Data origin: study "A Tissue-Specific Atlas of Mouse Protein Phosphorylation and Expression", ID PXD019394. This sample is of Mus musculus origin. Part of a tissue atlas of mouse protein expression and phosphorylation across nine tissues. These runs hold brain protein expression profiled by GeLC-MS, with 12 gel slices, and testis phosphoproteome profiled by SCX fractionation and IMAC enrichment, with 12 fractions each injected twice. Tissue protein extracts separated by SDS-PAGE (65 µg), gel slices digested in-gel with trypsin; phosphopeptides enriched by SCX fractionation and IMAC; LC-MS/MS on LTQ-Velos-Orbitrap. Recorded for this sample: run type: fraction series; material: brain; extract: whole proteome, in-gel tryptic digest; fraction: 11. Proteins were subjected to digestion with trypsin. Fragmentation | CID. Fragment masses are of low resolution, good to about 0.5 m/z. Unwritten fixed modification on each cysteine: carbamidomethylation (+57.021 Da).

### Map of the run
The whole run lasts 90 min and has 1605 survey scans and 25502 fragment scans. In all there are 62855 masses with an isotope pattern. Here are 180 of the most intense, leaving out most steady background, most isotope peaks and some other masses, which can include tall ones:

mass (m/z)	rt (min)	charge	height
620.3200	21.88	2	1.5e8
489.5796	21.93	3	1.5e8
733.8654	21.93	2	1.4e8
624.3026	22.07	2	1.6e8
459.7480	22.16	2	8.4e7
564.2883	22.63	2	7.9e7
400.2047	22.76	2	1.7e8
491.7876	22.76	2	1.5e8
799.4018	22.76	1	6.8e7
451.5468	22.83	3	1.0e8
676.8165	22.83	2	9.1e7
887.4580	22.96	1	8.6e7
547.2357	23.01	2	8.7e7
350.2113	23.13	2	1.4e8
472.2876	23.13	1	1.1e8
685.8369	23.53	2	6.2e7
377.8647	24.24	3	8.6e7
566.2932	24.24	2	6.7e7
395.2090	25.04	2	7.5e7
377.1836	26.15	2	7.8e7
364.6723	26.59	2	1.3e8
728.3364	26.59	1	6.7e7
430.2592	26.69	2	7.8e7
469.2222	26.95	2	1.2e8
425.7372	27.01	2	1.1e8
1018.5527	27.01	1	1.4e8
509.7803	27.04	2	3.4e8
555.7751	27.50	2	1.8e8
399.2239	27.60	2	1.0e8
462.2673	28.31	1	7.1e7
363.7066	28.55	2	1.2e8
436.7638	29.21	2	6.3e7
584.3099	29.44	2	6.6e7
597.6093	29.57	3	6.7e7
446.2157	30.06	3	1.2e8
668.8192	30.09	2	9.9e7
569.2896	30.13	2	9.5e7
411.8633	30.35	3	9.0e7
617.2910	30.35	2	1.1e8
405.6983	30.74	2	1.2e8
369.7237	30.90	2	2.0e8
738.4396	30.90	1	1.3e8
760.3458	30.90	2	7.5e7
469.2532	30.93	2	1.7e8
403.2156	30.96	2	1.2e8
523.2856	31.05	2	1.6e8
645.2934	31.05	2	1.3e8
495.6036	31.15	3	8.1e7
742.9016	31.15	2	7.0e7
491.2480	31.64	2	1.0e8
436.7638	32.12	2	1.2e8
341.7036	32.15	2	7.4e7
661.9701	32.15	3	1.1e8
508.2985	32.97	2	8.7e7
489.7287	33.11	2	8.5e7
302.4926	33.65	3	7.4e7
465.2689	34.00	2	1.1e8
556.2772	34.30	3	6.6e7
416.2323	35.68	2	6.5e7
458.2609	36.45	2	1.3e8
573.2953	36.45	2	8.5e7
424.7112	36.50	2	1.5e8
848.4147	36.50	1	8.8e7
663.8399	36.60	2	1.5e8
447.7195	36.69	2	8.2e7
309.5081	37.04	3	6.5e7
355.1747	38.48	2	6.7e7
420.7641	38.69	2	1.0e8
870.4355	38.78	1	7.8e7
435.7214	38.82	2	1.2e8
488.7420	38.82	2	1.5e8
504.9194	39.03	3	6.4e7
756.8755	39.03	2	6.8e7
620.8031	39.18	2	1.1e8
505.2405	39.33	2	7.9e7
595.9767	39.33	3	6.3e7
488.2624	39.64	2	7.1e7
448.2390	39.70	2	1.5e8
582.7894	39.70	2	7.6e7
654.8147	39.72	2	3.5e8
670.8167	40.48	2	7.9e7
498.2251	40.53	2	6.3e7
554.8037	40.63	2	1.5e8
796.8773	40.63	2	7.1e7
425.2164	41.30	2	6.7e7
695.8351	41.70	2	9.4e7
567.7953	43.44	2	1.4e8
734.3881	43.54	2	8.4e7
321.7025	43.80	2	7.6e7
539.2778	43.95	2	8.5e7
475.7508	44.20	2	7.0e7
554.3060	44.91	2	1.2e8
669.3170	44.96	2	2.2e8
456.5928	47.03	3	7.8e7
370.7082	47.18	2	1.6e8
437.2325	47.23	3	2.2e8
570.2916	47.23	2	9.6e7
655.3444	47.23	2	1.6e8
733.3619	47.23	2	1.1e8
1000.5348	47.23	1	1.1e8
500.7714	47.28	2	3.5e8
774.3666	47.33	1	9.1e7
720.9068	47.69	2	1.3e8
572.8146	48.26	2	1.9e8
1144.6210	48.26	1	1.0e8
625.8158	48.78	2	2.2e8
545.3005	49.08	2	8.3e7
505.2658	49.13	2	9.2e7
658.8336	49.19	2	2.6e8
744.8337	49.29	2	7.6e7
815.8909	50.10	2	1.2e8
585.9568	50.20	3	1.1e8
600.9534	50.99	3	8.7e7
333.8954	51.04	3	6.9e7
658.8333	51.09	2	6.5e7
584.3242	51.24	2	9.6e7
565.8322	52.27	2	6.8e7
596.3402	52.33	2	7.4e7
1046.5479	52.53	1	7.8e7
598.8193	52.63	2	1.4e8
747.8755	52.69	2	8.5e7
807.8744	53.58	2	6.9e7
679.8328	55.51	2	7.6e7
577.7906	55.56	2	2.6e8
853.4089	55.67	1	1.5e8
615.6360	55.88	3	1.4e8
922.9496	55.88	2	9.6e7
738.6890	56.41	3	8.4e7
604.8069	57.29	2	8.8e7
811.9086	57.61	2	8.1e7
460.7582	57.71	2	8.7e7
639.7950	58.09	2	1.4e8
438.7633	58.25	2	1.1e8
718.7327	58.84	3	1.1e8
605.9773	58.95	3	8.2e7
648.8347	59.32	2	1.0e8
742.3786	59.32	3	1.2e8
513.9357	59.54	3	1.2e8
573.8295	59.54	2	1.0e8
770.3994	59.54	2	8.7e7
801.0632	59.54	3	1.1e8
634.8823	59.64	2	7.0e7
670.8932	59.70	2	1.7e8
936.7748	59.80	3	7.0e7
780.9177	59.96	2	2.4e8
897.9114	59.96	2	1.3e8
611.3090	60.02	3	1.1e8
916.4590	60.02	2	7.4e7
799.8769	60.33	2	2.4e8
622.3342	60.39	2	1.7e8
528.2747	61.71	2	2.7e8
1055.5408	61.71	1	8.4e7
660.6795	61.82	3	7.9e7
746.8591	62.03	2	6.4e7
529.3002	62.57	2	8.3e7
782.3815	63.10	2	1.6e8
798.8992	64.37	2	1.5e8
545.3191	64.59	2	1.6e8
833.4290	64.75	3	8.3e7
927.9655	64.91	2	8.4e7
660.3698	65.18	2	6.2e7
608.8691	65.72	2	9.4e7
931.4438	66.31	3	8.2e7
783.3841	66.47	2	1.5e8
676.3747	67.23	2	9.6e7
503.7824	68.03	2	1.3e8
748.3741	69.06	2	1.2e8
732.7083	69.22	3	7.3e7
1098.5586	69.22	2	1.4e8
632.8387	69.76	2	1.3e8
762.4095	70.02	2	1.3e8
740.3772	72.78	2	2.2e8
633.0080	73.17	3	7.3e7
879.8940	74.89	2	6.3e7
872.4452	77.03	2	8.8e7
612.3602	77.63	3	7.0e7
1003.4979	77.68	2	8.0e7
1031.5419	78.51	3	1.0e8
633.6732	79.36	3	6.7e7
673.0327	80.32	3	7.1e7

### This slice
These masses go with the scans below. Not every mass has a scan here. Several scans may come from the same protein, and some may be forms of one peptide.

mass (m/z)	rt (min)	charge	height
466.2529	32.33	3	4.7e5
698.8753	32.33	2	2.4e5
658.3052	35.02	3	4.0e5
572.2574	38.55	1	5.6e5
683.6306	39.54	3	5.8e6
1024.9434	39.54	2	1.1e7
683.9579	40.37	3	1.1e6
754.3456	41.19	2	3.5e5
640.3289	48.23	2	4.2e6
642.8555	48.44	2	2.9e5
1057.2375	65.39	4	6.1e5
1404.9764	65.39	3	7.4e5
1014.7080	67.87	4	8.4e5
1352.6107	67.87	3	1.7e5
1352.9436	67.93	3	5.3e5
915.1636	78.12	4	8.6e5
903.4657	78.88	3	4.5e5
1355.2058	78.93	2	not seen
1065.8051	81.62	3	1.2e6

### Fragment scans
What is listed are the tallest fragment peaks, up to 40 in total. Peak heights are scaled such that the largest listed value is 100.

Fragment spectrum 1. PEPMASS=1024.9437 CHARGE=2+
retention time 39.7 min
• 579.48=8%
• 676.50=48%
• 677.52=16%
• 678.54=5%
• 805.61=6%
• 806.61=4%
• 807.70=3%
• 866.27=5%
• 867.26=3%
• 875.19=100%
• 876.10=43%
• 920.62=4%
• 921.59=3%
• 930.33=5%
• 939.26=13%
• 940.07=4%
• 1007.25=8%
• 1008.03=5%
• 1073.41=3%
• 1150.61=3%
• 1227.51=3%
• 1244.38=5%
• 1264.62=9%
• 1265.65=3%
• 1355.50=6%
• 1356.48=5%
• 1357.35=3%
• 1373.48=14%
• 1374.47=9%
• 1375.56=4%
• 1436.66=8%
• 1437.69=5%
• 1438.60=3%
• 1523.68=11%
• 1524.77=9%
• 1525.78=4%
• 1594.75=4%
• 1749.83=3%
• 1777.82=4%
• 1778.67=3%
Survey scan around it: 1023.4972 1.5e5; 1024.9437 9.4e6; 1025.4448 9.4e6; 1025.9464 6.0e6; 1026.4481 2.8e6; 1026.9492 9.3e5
Peptide candidates:
1. GDQPGASGDNDDDEPPPLPR: 0.99
Protein: Membrane-associated progesterone receptor component 1 (Pgrmc1, O55022)
Explained peaks: y5 = 579.48 | y6 = 676.50 | y6 M+1 = 677.52 | y7 = 805.61 | y7 M+1 = 806.61 | y17^2+ = 875.19 | y8 = 920.62 | y18^2+ = 939.26 | y10 = 1150.61 | b13-NH3 = 1227.51 | b13 = 1244.38 | y11 = 1264.62 | y11 M+1 = 1265.65 | b14-H2O = 1355.50 | b14 = 1373.48 | b14 M+1 = 1374.47 | y13 = 1436.66 | y13 M+1 = 1437.69 | y14 = 1523.68 | y14 M+1 = 1524.77 | y15 = 1594.75 | a18 = 1749.83 | b18 = 1777.82 | b18 M+1 = 1778.67

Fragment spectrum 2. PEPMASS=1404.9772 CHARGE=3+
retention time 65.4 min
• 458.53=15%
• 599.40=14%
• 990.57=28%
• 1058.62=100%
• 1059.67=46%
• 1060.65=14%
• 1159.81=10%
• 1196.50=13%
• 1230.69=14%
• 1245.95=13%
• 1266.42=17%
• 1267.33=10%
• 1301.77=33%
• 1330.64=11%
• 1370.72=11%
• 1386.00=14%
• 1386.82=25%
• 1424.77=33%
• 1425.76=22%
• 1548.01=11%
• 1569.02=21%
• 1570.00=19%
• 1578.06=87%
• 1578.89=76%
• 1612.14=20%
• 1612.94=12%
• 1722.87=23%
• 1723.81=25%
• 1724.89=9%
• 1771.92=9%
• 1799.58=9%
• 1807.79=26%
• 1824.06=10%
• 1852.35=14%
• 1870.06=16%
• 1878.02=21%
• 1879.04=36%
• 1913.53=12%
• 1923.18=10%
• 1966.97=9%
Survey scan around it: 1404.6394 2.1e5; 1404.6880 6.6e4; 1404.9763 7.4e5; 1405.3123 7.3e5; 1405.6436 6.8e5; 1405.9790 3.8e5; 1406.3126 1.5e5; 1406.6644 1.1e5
Peptide candidates:
1. RVDIDEFDEN[+0.9840]KFVDEHEEAAAAAGEPGPDPCEVDGLLR: 0.45
2. RVDIDEFDENKFVDEHEEAAAAAGEPGPDPCEVDGLLR picked at isotope +1: 0.15
Either deamidation, or the instrument picked a heavier isotope.
Protein: Actin-related protein 2/3 complex subunit 5-like protein (Arpc5l, Q9D898), if the peptide is right
Explained peaks (first sequence): y4 = 458.53 | b5 = 599.40 | b8 = 990.57 | y9 = 1058.62 | y9 M+1 = 1059.67 | y24^2+ = 1245.95 | b23^2+ = 1301.77 | b24^2+ = 1330.64 | y13 = 1424.77 | y13 M+1 = 1425.76 | y29^2+ = 1548.01 | b29^2+ = 1578.06 | y30^2+ = 1612.14 | y33^2+ = 1807.79 | y18 = 1824.06

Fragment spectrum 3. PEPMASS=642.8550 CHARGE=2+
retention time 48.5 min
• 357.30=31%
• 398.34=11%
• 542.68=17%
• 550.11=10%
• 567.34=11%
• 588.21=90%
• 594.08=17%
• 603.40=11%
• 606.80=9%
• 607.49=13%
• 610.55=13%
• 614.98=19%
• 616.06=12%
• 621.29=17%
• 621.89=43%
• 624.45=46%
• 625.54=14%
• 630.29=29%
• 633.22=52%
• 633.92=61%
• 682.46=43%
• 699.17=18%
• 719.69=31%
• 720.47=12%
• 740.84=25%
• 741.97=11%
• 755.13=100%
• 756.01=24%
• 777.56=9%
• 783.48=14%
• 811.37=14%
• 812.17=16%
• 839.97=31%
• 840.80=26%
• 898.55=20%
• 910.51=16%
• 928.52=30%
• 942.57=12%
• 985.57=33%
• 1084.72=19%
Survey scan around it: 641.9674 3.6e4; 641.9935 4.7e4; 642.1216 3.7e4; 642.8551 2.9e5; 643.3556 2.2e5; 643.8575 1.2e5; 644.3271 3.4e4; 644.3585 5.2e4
Peptide candidates:
1. ISVSDTPEVPIK: 0.99
Protein: Dual specificity protein phosphatase 15 (Dusp15, Q8R4V2)
Explained peaks: y3 = 357.30 | y5-H2O = 567.34 | b6 = 603.40 | precursor-H2O^2+ = 633.92 | y6 = 682.46 | y7 = 783.48 | b8-H2O = 811.37 | y8 = 898.55 | b9-H2O = 910.51 | b9 = 928.52 | y9 = 985.57 | y10 = 1084.72

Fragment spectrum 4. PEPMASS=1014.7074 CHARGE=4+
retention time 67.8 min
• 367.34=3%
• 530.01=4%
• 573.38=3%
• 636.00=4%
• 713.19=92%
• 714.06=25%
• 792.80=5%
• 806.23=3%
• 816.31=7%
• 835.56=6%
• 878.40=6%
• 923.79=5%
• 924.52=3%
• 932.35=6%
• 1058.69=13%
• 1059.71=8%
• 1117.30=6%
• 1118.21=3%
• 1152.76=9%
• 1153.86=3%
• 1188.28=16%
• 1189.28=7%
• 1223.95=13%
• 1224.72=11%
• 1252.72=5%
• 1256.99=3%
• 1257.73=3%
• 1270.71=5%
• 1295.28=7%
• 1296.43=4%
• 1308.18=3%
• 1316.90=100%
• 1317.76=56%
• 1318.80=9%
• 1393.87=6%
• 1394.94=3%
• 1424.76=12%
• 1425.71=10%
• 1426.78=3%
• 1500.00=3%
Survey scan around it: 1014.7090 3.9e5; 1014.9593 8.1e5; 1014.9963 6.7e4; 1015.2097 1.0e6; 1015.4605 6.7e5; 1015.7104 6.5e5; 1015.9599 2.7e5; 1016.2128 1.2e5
Peptide candidates:
1. VDIDEFDENKFVDEHEEAAAAAGEPGPDPCEVDGLLR: 0.90
Protein: Actin-related protein 2/3 complex subunit 5-like protein (Arpc5l, Q9D898)
Explained peaks: y9^2+ = 530.01 | y5 = 573.38 | y11^2+ = 636.00 | y13^2+ = 713.19 | y9 = 1058.69 | y9 M+1 = 1059.71 | b19^2+ = 1117.30 | b20^2+ = 1152.76 | b21^2+ = 1188.28 | b22^2+ = 1223.95 | y11 = 1270.71 | b24^2+ = 1316.90 | b26^2+ = 1393.87 | y13 = 1424.76 | y13 M+1 = 1425.71 | b28^2+ = 1500.00

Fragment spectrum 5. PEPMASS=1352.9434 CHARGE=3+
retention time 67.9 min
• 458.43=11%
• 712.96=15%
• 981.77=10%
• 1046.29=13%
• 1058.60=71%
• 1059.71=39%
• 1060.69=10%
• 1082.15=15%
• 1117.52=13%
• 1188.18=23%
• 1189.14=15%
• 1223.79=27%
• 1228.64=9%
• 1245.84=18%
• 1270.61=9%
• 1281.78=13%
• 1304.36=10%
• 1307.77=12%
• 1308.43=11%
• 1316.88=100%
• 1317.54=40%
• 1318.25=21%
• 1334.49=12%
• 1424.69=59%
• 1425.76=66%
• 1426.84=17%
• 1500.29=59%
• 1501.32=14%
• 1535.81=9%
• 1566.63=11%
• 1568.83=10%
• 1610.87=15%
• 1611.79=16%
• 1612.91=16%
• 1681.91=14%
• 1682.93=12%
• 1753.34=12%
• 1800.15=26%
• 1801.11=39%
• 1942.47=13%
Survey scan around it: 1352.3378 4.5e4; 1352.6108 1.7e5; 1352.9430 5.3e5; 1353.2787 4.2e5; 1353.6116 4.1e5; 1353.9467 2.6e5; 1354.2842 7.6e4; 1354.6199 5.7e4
Against scan 4, the neutral mass is about 1.01 Da heavier. Recurring here: scan 4's b19^2+, b24^2+, b28^2+, y9, y11, y13 and y13^2+.
Peptide candidates:
1. VDIDEFDEN[+0.9840]KFVDEHEEAAAAAGEPGPDPCEVDGLLR: 0.75
2. VDIDEFDENKFVDEHEEAAAAAGEPGPDPCEVDGLLR picked at isotope +1: 0.10
Either deamidation, or the instrument picked a heavier isotope.
Protein: Actin-related protein 2/3 complex subunit 5-like protein (Arpc5l, Q9D898)
Explained peaks (first sequence): y4 = 458.43 | y13^2+ = 712.96 | y9 = 1058.60 | y9 M+1 = 1059.71 | b18^2+ = 1082.15 | b19^2+ = 1117.52 | y24^2+ = 1245.84 | y11 = 1270.61 | y35^3+ = 1281.78 | b24-H2O^2+ = 1308.43 | b24^2+ = 1316.88 | y13 = 1424.69 | y27^2+ = 1425.76 | b28^2+ = 1500.29 | y14-H2O = 1535.81 | y15 = 1610.87 | y16 = 1681.91 | y16 M+1 = 1682.93 | b33^2+ = 1800.15

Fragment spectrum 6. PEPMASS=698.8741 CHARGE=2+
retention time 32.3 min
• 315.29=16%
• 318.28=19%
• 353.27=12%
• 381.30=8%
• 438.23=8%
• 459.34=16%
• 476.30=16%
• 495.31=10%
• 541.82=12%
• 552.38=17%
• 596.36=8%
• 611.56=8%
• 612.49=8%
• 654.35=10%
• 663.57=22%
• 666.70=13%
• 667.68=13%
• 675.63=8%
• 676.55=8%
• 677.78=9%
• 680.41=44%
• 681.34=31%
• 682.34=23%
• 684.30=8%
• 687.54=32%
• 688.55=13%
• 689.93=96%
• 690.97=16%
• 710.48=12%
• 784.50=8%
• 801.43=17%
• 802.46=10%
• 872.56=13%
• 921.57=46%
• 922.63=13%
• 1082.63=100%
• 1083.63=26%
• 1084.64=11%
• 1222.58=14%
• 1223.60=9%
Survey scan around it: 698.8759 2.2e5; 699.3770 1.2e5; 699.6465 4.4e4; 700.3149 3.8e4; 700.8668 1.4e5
Peptide candidates:
1. ASRPIANPNPGFR: 0.99
Protein: Dual specificity protein phosphatase 15 (Dusp15, Q8R4V2)
Explained peaks: b3 = 315.29 | y4-NH3 = 459.34 | y4 = 476.30 | y10^2+ = 541.82 | b6 = 596.36 | y12^2+ = 663.57 | y6 = 687.54 | y6 M+1 = 688.55 | precursor-H2O^2+ = 689.93 | b7 = 710.48 | y7-NH3 = 784.50 | y7 = 801.43 | y7 M+1 = 802.46 | y8 = 872.56 | b9 = 921.57 | b9 M+1 = 922.63 | y10 = 1082.63 | y10 M+1 = 1083.63 | b12 = 1222.58 | b12 M+1 = 1223.60

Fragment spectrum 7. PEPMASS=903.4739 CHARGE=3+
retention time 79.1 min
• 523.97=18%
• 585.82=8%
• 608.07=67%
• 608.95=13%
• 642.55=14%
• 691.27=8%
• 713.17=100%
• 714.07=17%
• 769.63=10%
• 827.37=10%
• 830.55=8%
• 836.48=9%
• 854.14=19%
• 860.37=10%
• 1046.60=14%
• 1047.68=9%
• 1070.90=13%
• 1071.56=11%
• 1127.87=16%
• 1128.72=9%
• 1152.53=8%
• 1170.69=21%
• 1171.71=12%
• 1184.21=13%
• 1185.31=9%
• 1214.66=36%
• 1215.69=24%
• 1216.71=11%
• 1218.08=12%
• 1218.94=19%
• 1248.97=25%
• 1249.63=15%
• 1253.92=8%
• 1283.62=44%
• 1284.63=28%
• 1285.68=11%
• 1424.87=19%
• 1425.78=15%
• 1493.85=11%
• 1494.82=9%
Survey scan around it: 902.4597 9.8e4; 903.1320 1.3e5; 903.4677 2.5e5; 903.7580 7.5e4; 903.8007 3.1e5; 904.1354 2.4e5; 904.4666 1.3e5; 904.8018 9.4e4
Peptide candidates:
1. TPVAEEEEEVGIPIPAPGFLQVTER picked at isotope +1: 0.60
Protein: Dysbindin domain-containing protein 1 (Dbndd1, Q9CZ00), if the peptide is right
Explained peaks: y9^2+ = 523.97 | b11^2+ = 585.82 | y11^2+ = 608.07 | b12^2+ = 642.55 | b13^2+ = 691.27 | y13^2+ = 713.17 | y14^2+ = 769.63 | y9 = 1046.60 | y9 M+1 = 1047.68 | b11-H2O or b22^2+ = 1152.53 | y11 = 1214.66 | y11 M+1 = 1215.69 | b12 = 1283.62 | b12 M+1 = 1284.63 | y13 = 1424.87 | y13 M+1 = 1425.78 | b14 = 1493.85 | b14 M+1 = 1494.82

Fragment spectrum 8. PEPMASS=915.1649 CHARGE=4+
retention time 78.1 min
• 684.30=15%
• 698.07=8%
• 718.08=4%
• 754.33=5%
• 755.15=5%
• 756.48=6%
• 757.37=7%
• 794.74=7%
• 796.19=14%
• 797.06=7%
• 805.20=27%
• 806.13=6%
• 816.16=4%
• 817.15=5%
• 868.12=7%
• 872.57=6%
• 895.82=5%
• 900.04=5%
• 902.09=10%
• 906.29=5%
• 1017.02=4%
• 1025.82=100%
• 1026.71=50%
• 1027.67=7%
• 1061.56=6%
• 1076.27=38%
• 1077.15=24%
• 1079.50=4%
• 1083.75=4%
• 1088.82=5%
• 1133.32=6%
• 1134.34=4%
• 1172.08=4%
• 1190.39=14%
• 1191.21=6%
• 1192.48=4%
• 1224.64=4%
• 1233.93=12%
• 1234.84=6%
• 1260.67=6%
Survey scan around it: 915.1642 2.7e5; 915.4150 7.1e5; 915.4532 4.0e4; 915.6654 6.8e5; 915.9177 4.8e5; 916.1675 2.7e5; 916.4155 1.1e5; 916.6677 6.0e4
Peptide candidates: no confident match

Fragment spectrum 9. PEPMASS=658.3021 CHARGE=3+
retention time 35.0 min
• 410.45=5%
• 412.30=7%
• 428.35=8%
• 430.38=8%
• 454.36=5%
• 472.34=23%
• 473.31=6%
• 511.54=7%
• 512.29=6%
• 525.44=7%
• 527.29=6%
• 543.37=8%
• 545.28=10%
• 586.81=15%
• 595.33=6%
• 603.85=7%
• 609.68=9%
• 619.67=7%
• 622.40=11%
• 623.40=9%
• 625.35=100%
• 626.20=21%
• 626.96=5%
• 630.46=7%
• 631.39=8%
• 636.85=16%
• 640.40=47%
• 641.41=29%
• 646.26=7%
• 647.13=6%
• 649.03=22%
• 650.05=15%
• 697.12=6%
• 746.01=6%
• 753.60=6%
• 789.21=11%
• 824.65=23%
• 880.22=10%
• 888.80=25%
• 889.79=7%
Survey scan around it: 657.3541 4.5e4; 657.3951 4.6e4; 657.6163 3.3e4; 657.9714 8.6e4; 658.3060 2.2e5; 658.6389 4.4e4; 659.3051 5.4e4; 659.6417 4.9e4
Peptide candidates:
1. VPQAALN[+0.9840]VSAHETGDM[+15.9949]CR: 0.80
2. VPQ[+0.9840]AALNVSAHETGDM[+15.9949]CR: 0.05
The doubt is over which residue is modified.
Protein: Dysbindin domain-containing protein 1 (Dbndd1, Q9CZ00)
Explained peaks (first sequence): b11^2+ = 545.28 | b12^2+ = 609.68 | y17^3+ = 625.35 | y14^2+ = 789.21 | y16^2+ = 888.80

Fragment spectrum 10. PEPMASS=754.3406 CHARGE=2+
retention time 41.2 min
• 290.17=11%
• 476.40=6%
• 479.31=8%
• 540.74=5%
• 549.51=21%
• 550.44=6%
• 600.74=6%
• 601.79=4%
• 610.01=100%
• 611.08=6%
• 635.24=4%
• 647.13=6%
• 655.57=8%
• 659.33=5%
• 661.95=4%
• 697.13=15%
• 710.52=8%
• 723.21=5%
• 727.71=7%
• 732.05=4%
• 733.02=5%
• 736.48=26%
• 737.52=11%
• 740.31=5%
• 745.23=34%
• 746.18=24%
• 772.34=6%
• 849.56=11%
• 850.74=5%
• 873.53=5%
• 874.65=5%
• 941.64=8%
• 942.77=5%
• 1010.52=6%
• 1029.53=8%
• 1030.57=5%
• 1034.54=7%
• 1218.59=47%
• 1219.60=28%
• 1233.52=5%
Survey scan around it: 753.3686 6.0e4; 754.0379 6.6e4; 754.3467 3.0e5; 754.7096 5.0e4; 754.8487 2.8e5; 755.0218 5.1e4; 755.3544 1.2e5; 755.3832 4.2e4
Peptide candidates: not identified

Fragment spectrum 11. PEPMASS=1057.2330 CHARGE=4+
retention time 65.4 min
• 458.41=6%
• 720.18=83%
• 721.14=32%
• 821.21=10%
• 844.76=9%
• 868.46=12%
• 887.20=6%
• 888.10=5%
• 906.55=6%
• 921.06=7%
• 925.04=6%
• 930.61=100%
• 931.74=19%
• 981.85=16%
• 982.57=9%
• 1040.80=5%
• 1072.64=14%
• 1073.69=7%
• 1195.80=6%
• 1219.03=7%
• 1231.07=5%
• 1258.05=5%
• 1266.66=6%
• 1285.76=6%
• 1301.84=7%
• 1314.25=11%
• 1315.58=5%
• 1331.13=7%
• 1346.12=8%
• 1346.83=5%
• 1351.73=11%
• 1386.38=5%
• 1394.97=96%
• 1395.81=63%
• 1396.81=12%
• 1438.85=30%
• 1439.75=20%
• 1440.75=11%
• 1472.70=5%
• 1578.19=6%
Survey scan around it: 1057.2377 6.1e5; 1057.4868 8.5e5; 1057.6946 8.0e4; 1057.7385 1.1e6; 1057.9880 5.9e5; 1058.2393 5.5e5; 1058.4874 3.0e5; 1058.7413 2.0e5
Peptide candidates:
1. RVDIDEFDENKFVDEHEEAAAAAGEPGPDPCEVD[+14.0157]GLLR: 0.20
2. RVDIDEFDENKFVDEHEEAAAAAGEPGPDPCE[+14.0157]VDGLLR: 0.15
The doubt is over which residue is modified.
Protein: Actin-related protein 2/3 complex subunit 5-like protein (Arpc5l, Q9D898), if the peptide is right
Explained peaks (first sequence): y4 = 458.41 | y13^2+ = 720.18 | b22^3+ = 844.76 | b23^3+ or y25-NH3^3+ = 868.46 | b27^3+ or y20-H2O^2+ = 981.85 | y9 = 1072.64 | y9 M+1 = 1073.69 | b25^2+ = 1394.97 | y13 = 1438.85 | y13 M+1 = 1439.75

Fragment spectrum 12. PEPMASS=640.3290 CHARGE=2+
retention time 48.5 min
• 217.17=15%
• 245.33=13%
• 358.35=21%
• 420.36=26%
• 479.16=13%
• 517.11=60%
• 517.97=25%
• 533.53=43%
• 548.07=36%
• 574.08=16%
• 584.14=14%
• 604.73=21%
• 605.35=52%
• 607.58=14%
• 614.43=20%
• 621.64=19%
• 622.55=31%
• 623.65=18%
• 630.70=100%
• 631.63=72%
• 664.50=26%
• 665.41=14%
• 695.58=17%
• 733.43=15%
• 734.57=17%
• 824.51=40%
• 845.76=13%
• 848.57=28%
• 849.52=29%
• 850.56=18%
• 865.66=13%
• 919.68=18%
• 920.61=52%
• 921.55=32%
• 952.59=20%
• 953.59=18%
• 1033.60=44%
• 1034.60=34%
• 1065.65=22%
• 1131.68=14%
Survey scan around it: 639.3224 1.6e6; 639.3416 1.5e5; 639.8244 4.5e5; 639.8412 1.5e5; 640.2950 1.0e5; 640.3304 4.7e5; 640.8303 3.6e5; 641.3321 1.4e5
Peptide candidates:
1. LTLQEFQEGSK: 0.95
Protein: Neuronal calcium sensor 1 (Ncs1, Q8BNY6)
Explained peaks: y2-NH3 = 217.17 | y4 = 420.36 | y9^2+ = 533.53 | y10^2+ = 584.14 | y6 = 695.58 | y7 = 824.51 | y8 = 952.59 | y9 = 1065.65

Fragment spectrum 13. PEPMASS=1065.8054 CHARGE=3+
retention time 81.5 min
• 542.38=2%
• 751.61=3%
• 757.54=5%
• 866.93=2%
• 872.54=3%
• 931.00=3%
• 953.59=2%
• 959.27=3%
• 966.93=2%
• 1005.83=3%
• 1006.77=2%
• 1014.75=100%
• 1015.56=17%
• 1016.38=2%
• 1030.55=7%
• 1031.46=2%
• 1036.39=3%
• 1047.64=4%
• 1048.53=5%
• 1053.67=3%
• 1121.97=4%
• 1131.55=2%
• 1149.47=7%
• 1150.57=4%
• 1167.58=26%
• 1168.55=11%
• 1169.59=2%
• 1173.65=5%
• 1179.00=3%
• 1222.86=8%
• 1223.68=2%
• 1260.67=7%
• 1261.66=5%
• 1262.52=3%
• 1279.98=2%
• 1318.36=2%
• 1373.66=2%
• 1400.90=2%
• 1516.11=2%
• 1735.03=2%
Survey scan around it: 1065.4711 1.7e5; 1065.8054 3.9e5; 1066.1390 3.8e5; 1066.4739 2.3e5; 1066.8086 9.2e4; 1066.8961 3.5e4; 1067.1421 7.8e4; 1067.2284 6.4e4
Peptide candidates:
1. DEYDDLSDLTPAQQETLSDWDSQFTFK picked at isotope +1: 0.70
2. DEYDDLSDLTPAQQ[+0.9840]ETLSDWDSQFTFK: 0.15
Either deamidation, or the instrument picked a heavier isotope.
Protein: Membrane-associated progesterone receptor component 1 (Pgrmc1, O55022)
Explained peaks (first sequence): y4 = 542.38 | y6 = 757.54 | y7 = 872.54 | b17-H2O^2+ = 959.27 | y17^2+ = 1014.75 | b9-H2O = 1048.53 | b10 = 1167.58 | b10 M+1 = 1168.55 | y9 = 1173.65 | y21^2+ = 1222.86 | y10 = 1260.67 | y10 M+1 = 1261.66 | y11 = 1373.66 | b24^2+ = 1400.90

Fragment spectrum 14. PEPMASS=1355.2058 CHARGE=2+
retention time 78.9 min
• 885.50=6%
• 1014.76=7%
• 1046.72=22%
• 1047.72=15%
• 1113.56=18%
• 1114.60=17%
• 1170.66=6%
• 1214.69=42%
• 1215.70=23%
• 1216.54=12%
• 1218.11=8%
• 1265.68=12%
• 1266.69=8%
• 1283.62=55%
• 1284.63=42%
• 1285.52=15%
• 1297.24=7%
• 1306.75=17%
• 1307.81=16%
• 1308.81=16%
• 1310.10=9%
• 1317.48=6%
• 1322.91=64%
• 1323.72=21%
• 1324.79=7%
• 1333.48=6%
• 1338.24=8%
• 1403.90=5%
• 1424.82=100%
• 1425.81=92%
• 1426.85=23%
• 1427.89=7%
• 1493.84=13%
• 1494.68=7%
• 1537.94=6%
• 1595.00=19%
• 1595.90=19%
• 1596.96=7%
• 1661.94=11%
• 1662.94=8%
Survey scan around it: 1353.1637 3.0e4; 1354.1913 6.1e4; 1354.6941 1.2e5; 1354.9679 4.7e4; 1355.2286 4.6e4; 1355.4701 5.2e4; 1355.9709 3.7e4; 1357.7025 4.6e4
Peptide candidates:
1. TPVAEEEEEVGIPIPAPGFLQVTER picked at isotope +2: 0.90
Protein: Dysbindin domain-containing protein 1 (Dbndd1, Q9CZ00)
Explained peaks: b8 = 885.50 | y9 = 1046.72 | y9 M+1 = 1047.72 | b10 = 1113.56 | b11 = 1170.66 | y11 = 1214.69 | y11 M+1 = 1215.70 | b12-H2O = 1265.68 | b12-H2O M+1 = 1266.69 | b12 = 1283.62 | b12 M+1 = 1284.63 | y13 = 1424.82 | y13 M+1 = 1425.81 | b14 = 1493.84 | b14 M+1 = 1494.68 | y14 = 1537.94 | y15 = 1595.00 | y15 M+1 = 1595.90 | b16 = 1661.94 | b16 M+1 = 1662.94

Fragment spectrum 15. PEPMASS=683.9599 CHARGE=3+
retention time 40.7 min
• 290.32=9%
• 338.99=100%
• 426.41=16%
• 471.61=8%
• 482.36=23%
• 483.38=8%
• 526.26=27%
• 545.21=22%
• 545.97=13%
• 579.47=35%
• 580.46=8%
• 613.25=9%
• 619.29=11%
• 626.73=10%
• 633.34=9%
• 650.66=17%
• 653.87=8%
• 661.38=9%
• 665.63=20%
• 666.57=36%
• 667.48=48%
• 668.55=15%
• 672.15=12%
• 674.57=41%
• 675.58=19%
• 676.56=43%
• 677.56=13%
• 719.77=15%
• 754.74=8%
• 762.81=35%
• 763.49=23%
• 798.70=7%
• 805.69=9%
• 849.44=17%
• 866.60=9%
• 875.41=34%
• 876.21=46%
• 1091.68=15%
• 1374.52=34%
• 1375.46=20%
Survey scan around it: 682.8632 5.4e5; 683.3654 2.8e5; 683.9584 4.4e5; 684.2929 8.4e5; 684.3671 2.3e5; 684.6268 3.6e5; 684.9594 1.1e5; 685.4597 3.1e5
Against scan 1, the neutral mass is about 0.99 Da heavier. Recurring here: that scan's y5, y6, y7 and y17^2+.
Peptide candidates:
1. GDQPGASGDN[+0.9840]DDDEPPPLPR: 0.80
Protein: Membrane-associated progesterone receptor component 1 (Pgrmc1, O55022), if the peptide is right
Explained peaks: y5^2+ = 290.32 | y6^2+ = 338.99 | y4 = 482.36 | y4 M+1 = 483.38 | b6 = 526.26 | y5 = 579.47 | y5 M+1 = 580.46 | b7 = 613.25 | y11^2+ = 633.34 | y6 = 676.56 | y6 M+1 = 677.56 | y13^2+ = 719.77 | y14^2+ = 762.81 | y15^2+ = 798.70 | y7 = 805.69 | y17-H2O^2+ = 866.60 | y17^2+ = 875.41 | b14 = 1374.52 | b14 M+1 = 1375.46

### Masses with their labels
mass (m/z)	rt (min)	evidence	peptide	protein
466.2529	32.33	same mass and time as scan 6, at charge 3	ASRPIANPNPGFR	Dusp15
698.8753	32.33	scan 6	ASRPIANPNPGFR	Dusp15
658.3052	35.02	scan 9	VPQAALN[+0.9840]VSAHETGDM[+15.9949]CR (site uncertain)	Dbndd1
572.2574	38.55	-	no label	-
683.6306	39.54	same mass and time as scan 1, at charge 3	GDQPGASGDNDDDEPPPLPR	Pgrmc1
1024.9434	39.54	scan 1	GDQPGASGDNDDDEPPPLPR	Pgrmc1
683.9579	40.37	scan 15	GDQPGASGDN[+0.9840]DDDEPPPLPR (uncertain)	Pgrmc1, if the peptide is right
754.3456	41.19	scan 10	no label	-
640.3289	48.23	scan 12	LTLQEFQEGSK	Ncs1
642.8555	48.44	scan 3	ISVSDTPEVPIK	Dusp15
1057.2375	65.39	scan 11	RVDIDEFDENKFVDEHEEAAAAAGEPGPDPCEVD[+14.0157]GLLR (only a guess)	Arpc5l, if the peptide is right
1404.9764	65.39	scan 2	RVDIDEFDEN[+0.9840]KFVDEHEEAAAAAGEPGPDPCEVDGLLR (only a guess)	Arpc5l, if the peptide is right
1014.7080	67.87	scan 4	VDIDEFDENKFVDEHEEAAAAAGEPGPDPCEVDGLLR	Arpc5l
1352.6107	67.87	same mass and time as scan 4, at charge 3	VDIDEFDENKFVDEHEEAAAAAGEPGPDPCEVDGLLR	Arpc5l
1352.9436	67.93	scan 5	VDIDEFDEN[+0.9840]KFVDEHEEAAAAAGEPGPDPCEVDGLLR (uncertain)	Arpc5l
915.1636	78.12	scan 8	no label	-
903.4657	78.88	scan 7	TPVAEEEEEVGIPIPAPGFLQVTER picked at isotope +1 (uncertain)	Dbndd1, if the peptide is right
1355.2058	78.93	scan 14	TPVAEEEEEVGIPIPAPGFLQVTER picked at isotope +2	Dbndd1
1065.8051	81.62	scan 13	DEYDDLSDLTPAQQETLSDWDSQFTFK picked at isotope +1 (uncertain)	Pgrmc1

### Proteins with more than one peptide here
- Scans 1 and 13: 2 peptides of Membrane-associated progesterone receptor component 1 (Pgrmc1, O55022). These scans cover residues 48-67 and 137-163 of its 195 residues. Scan 15 may belong here too.
- Scans 3 and 6: 2 peptides of Dual specificity protein phosphatase 15 (Dusp15, Q8R4V2). These scans cover residues 53-64 and 120-132 of its 235 residues.
- Scans 9 and 14: 2 peptides of Dysbindin domain-containing protein 1 (Dbndd1, Q9CZ00). These scans cover residues 18-60 of its 160 residues. Scan 7 may belong here too.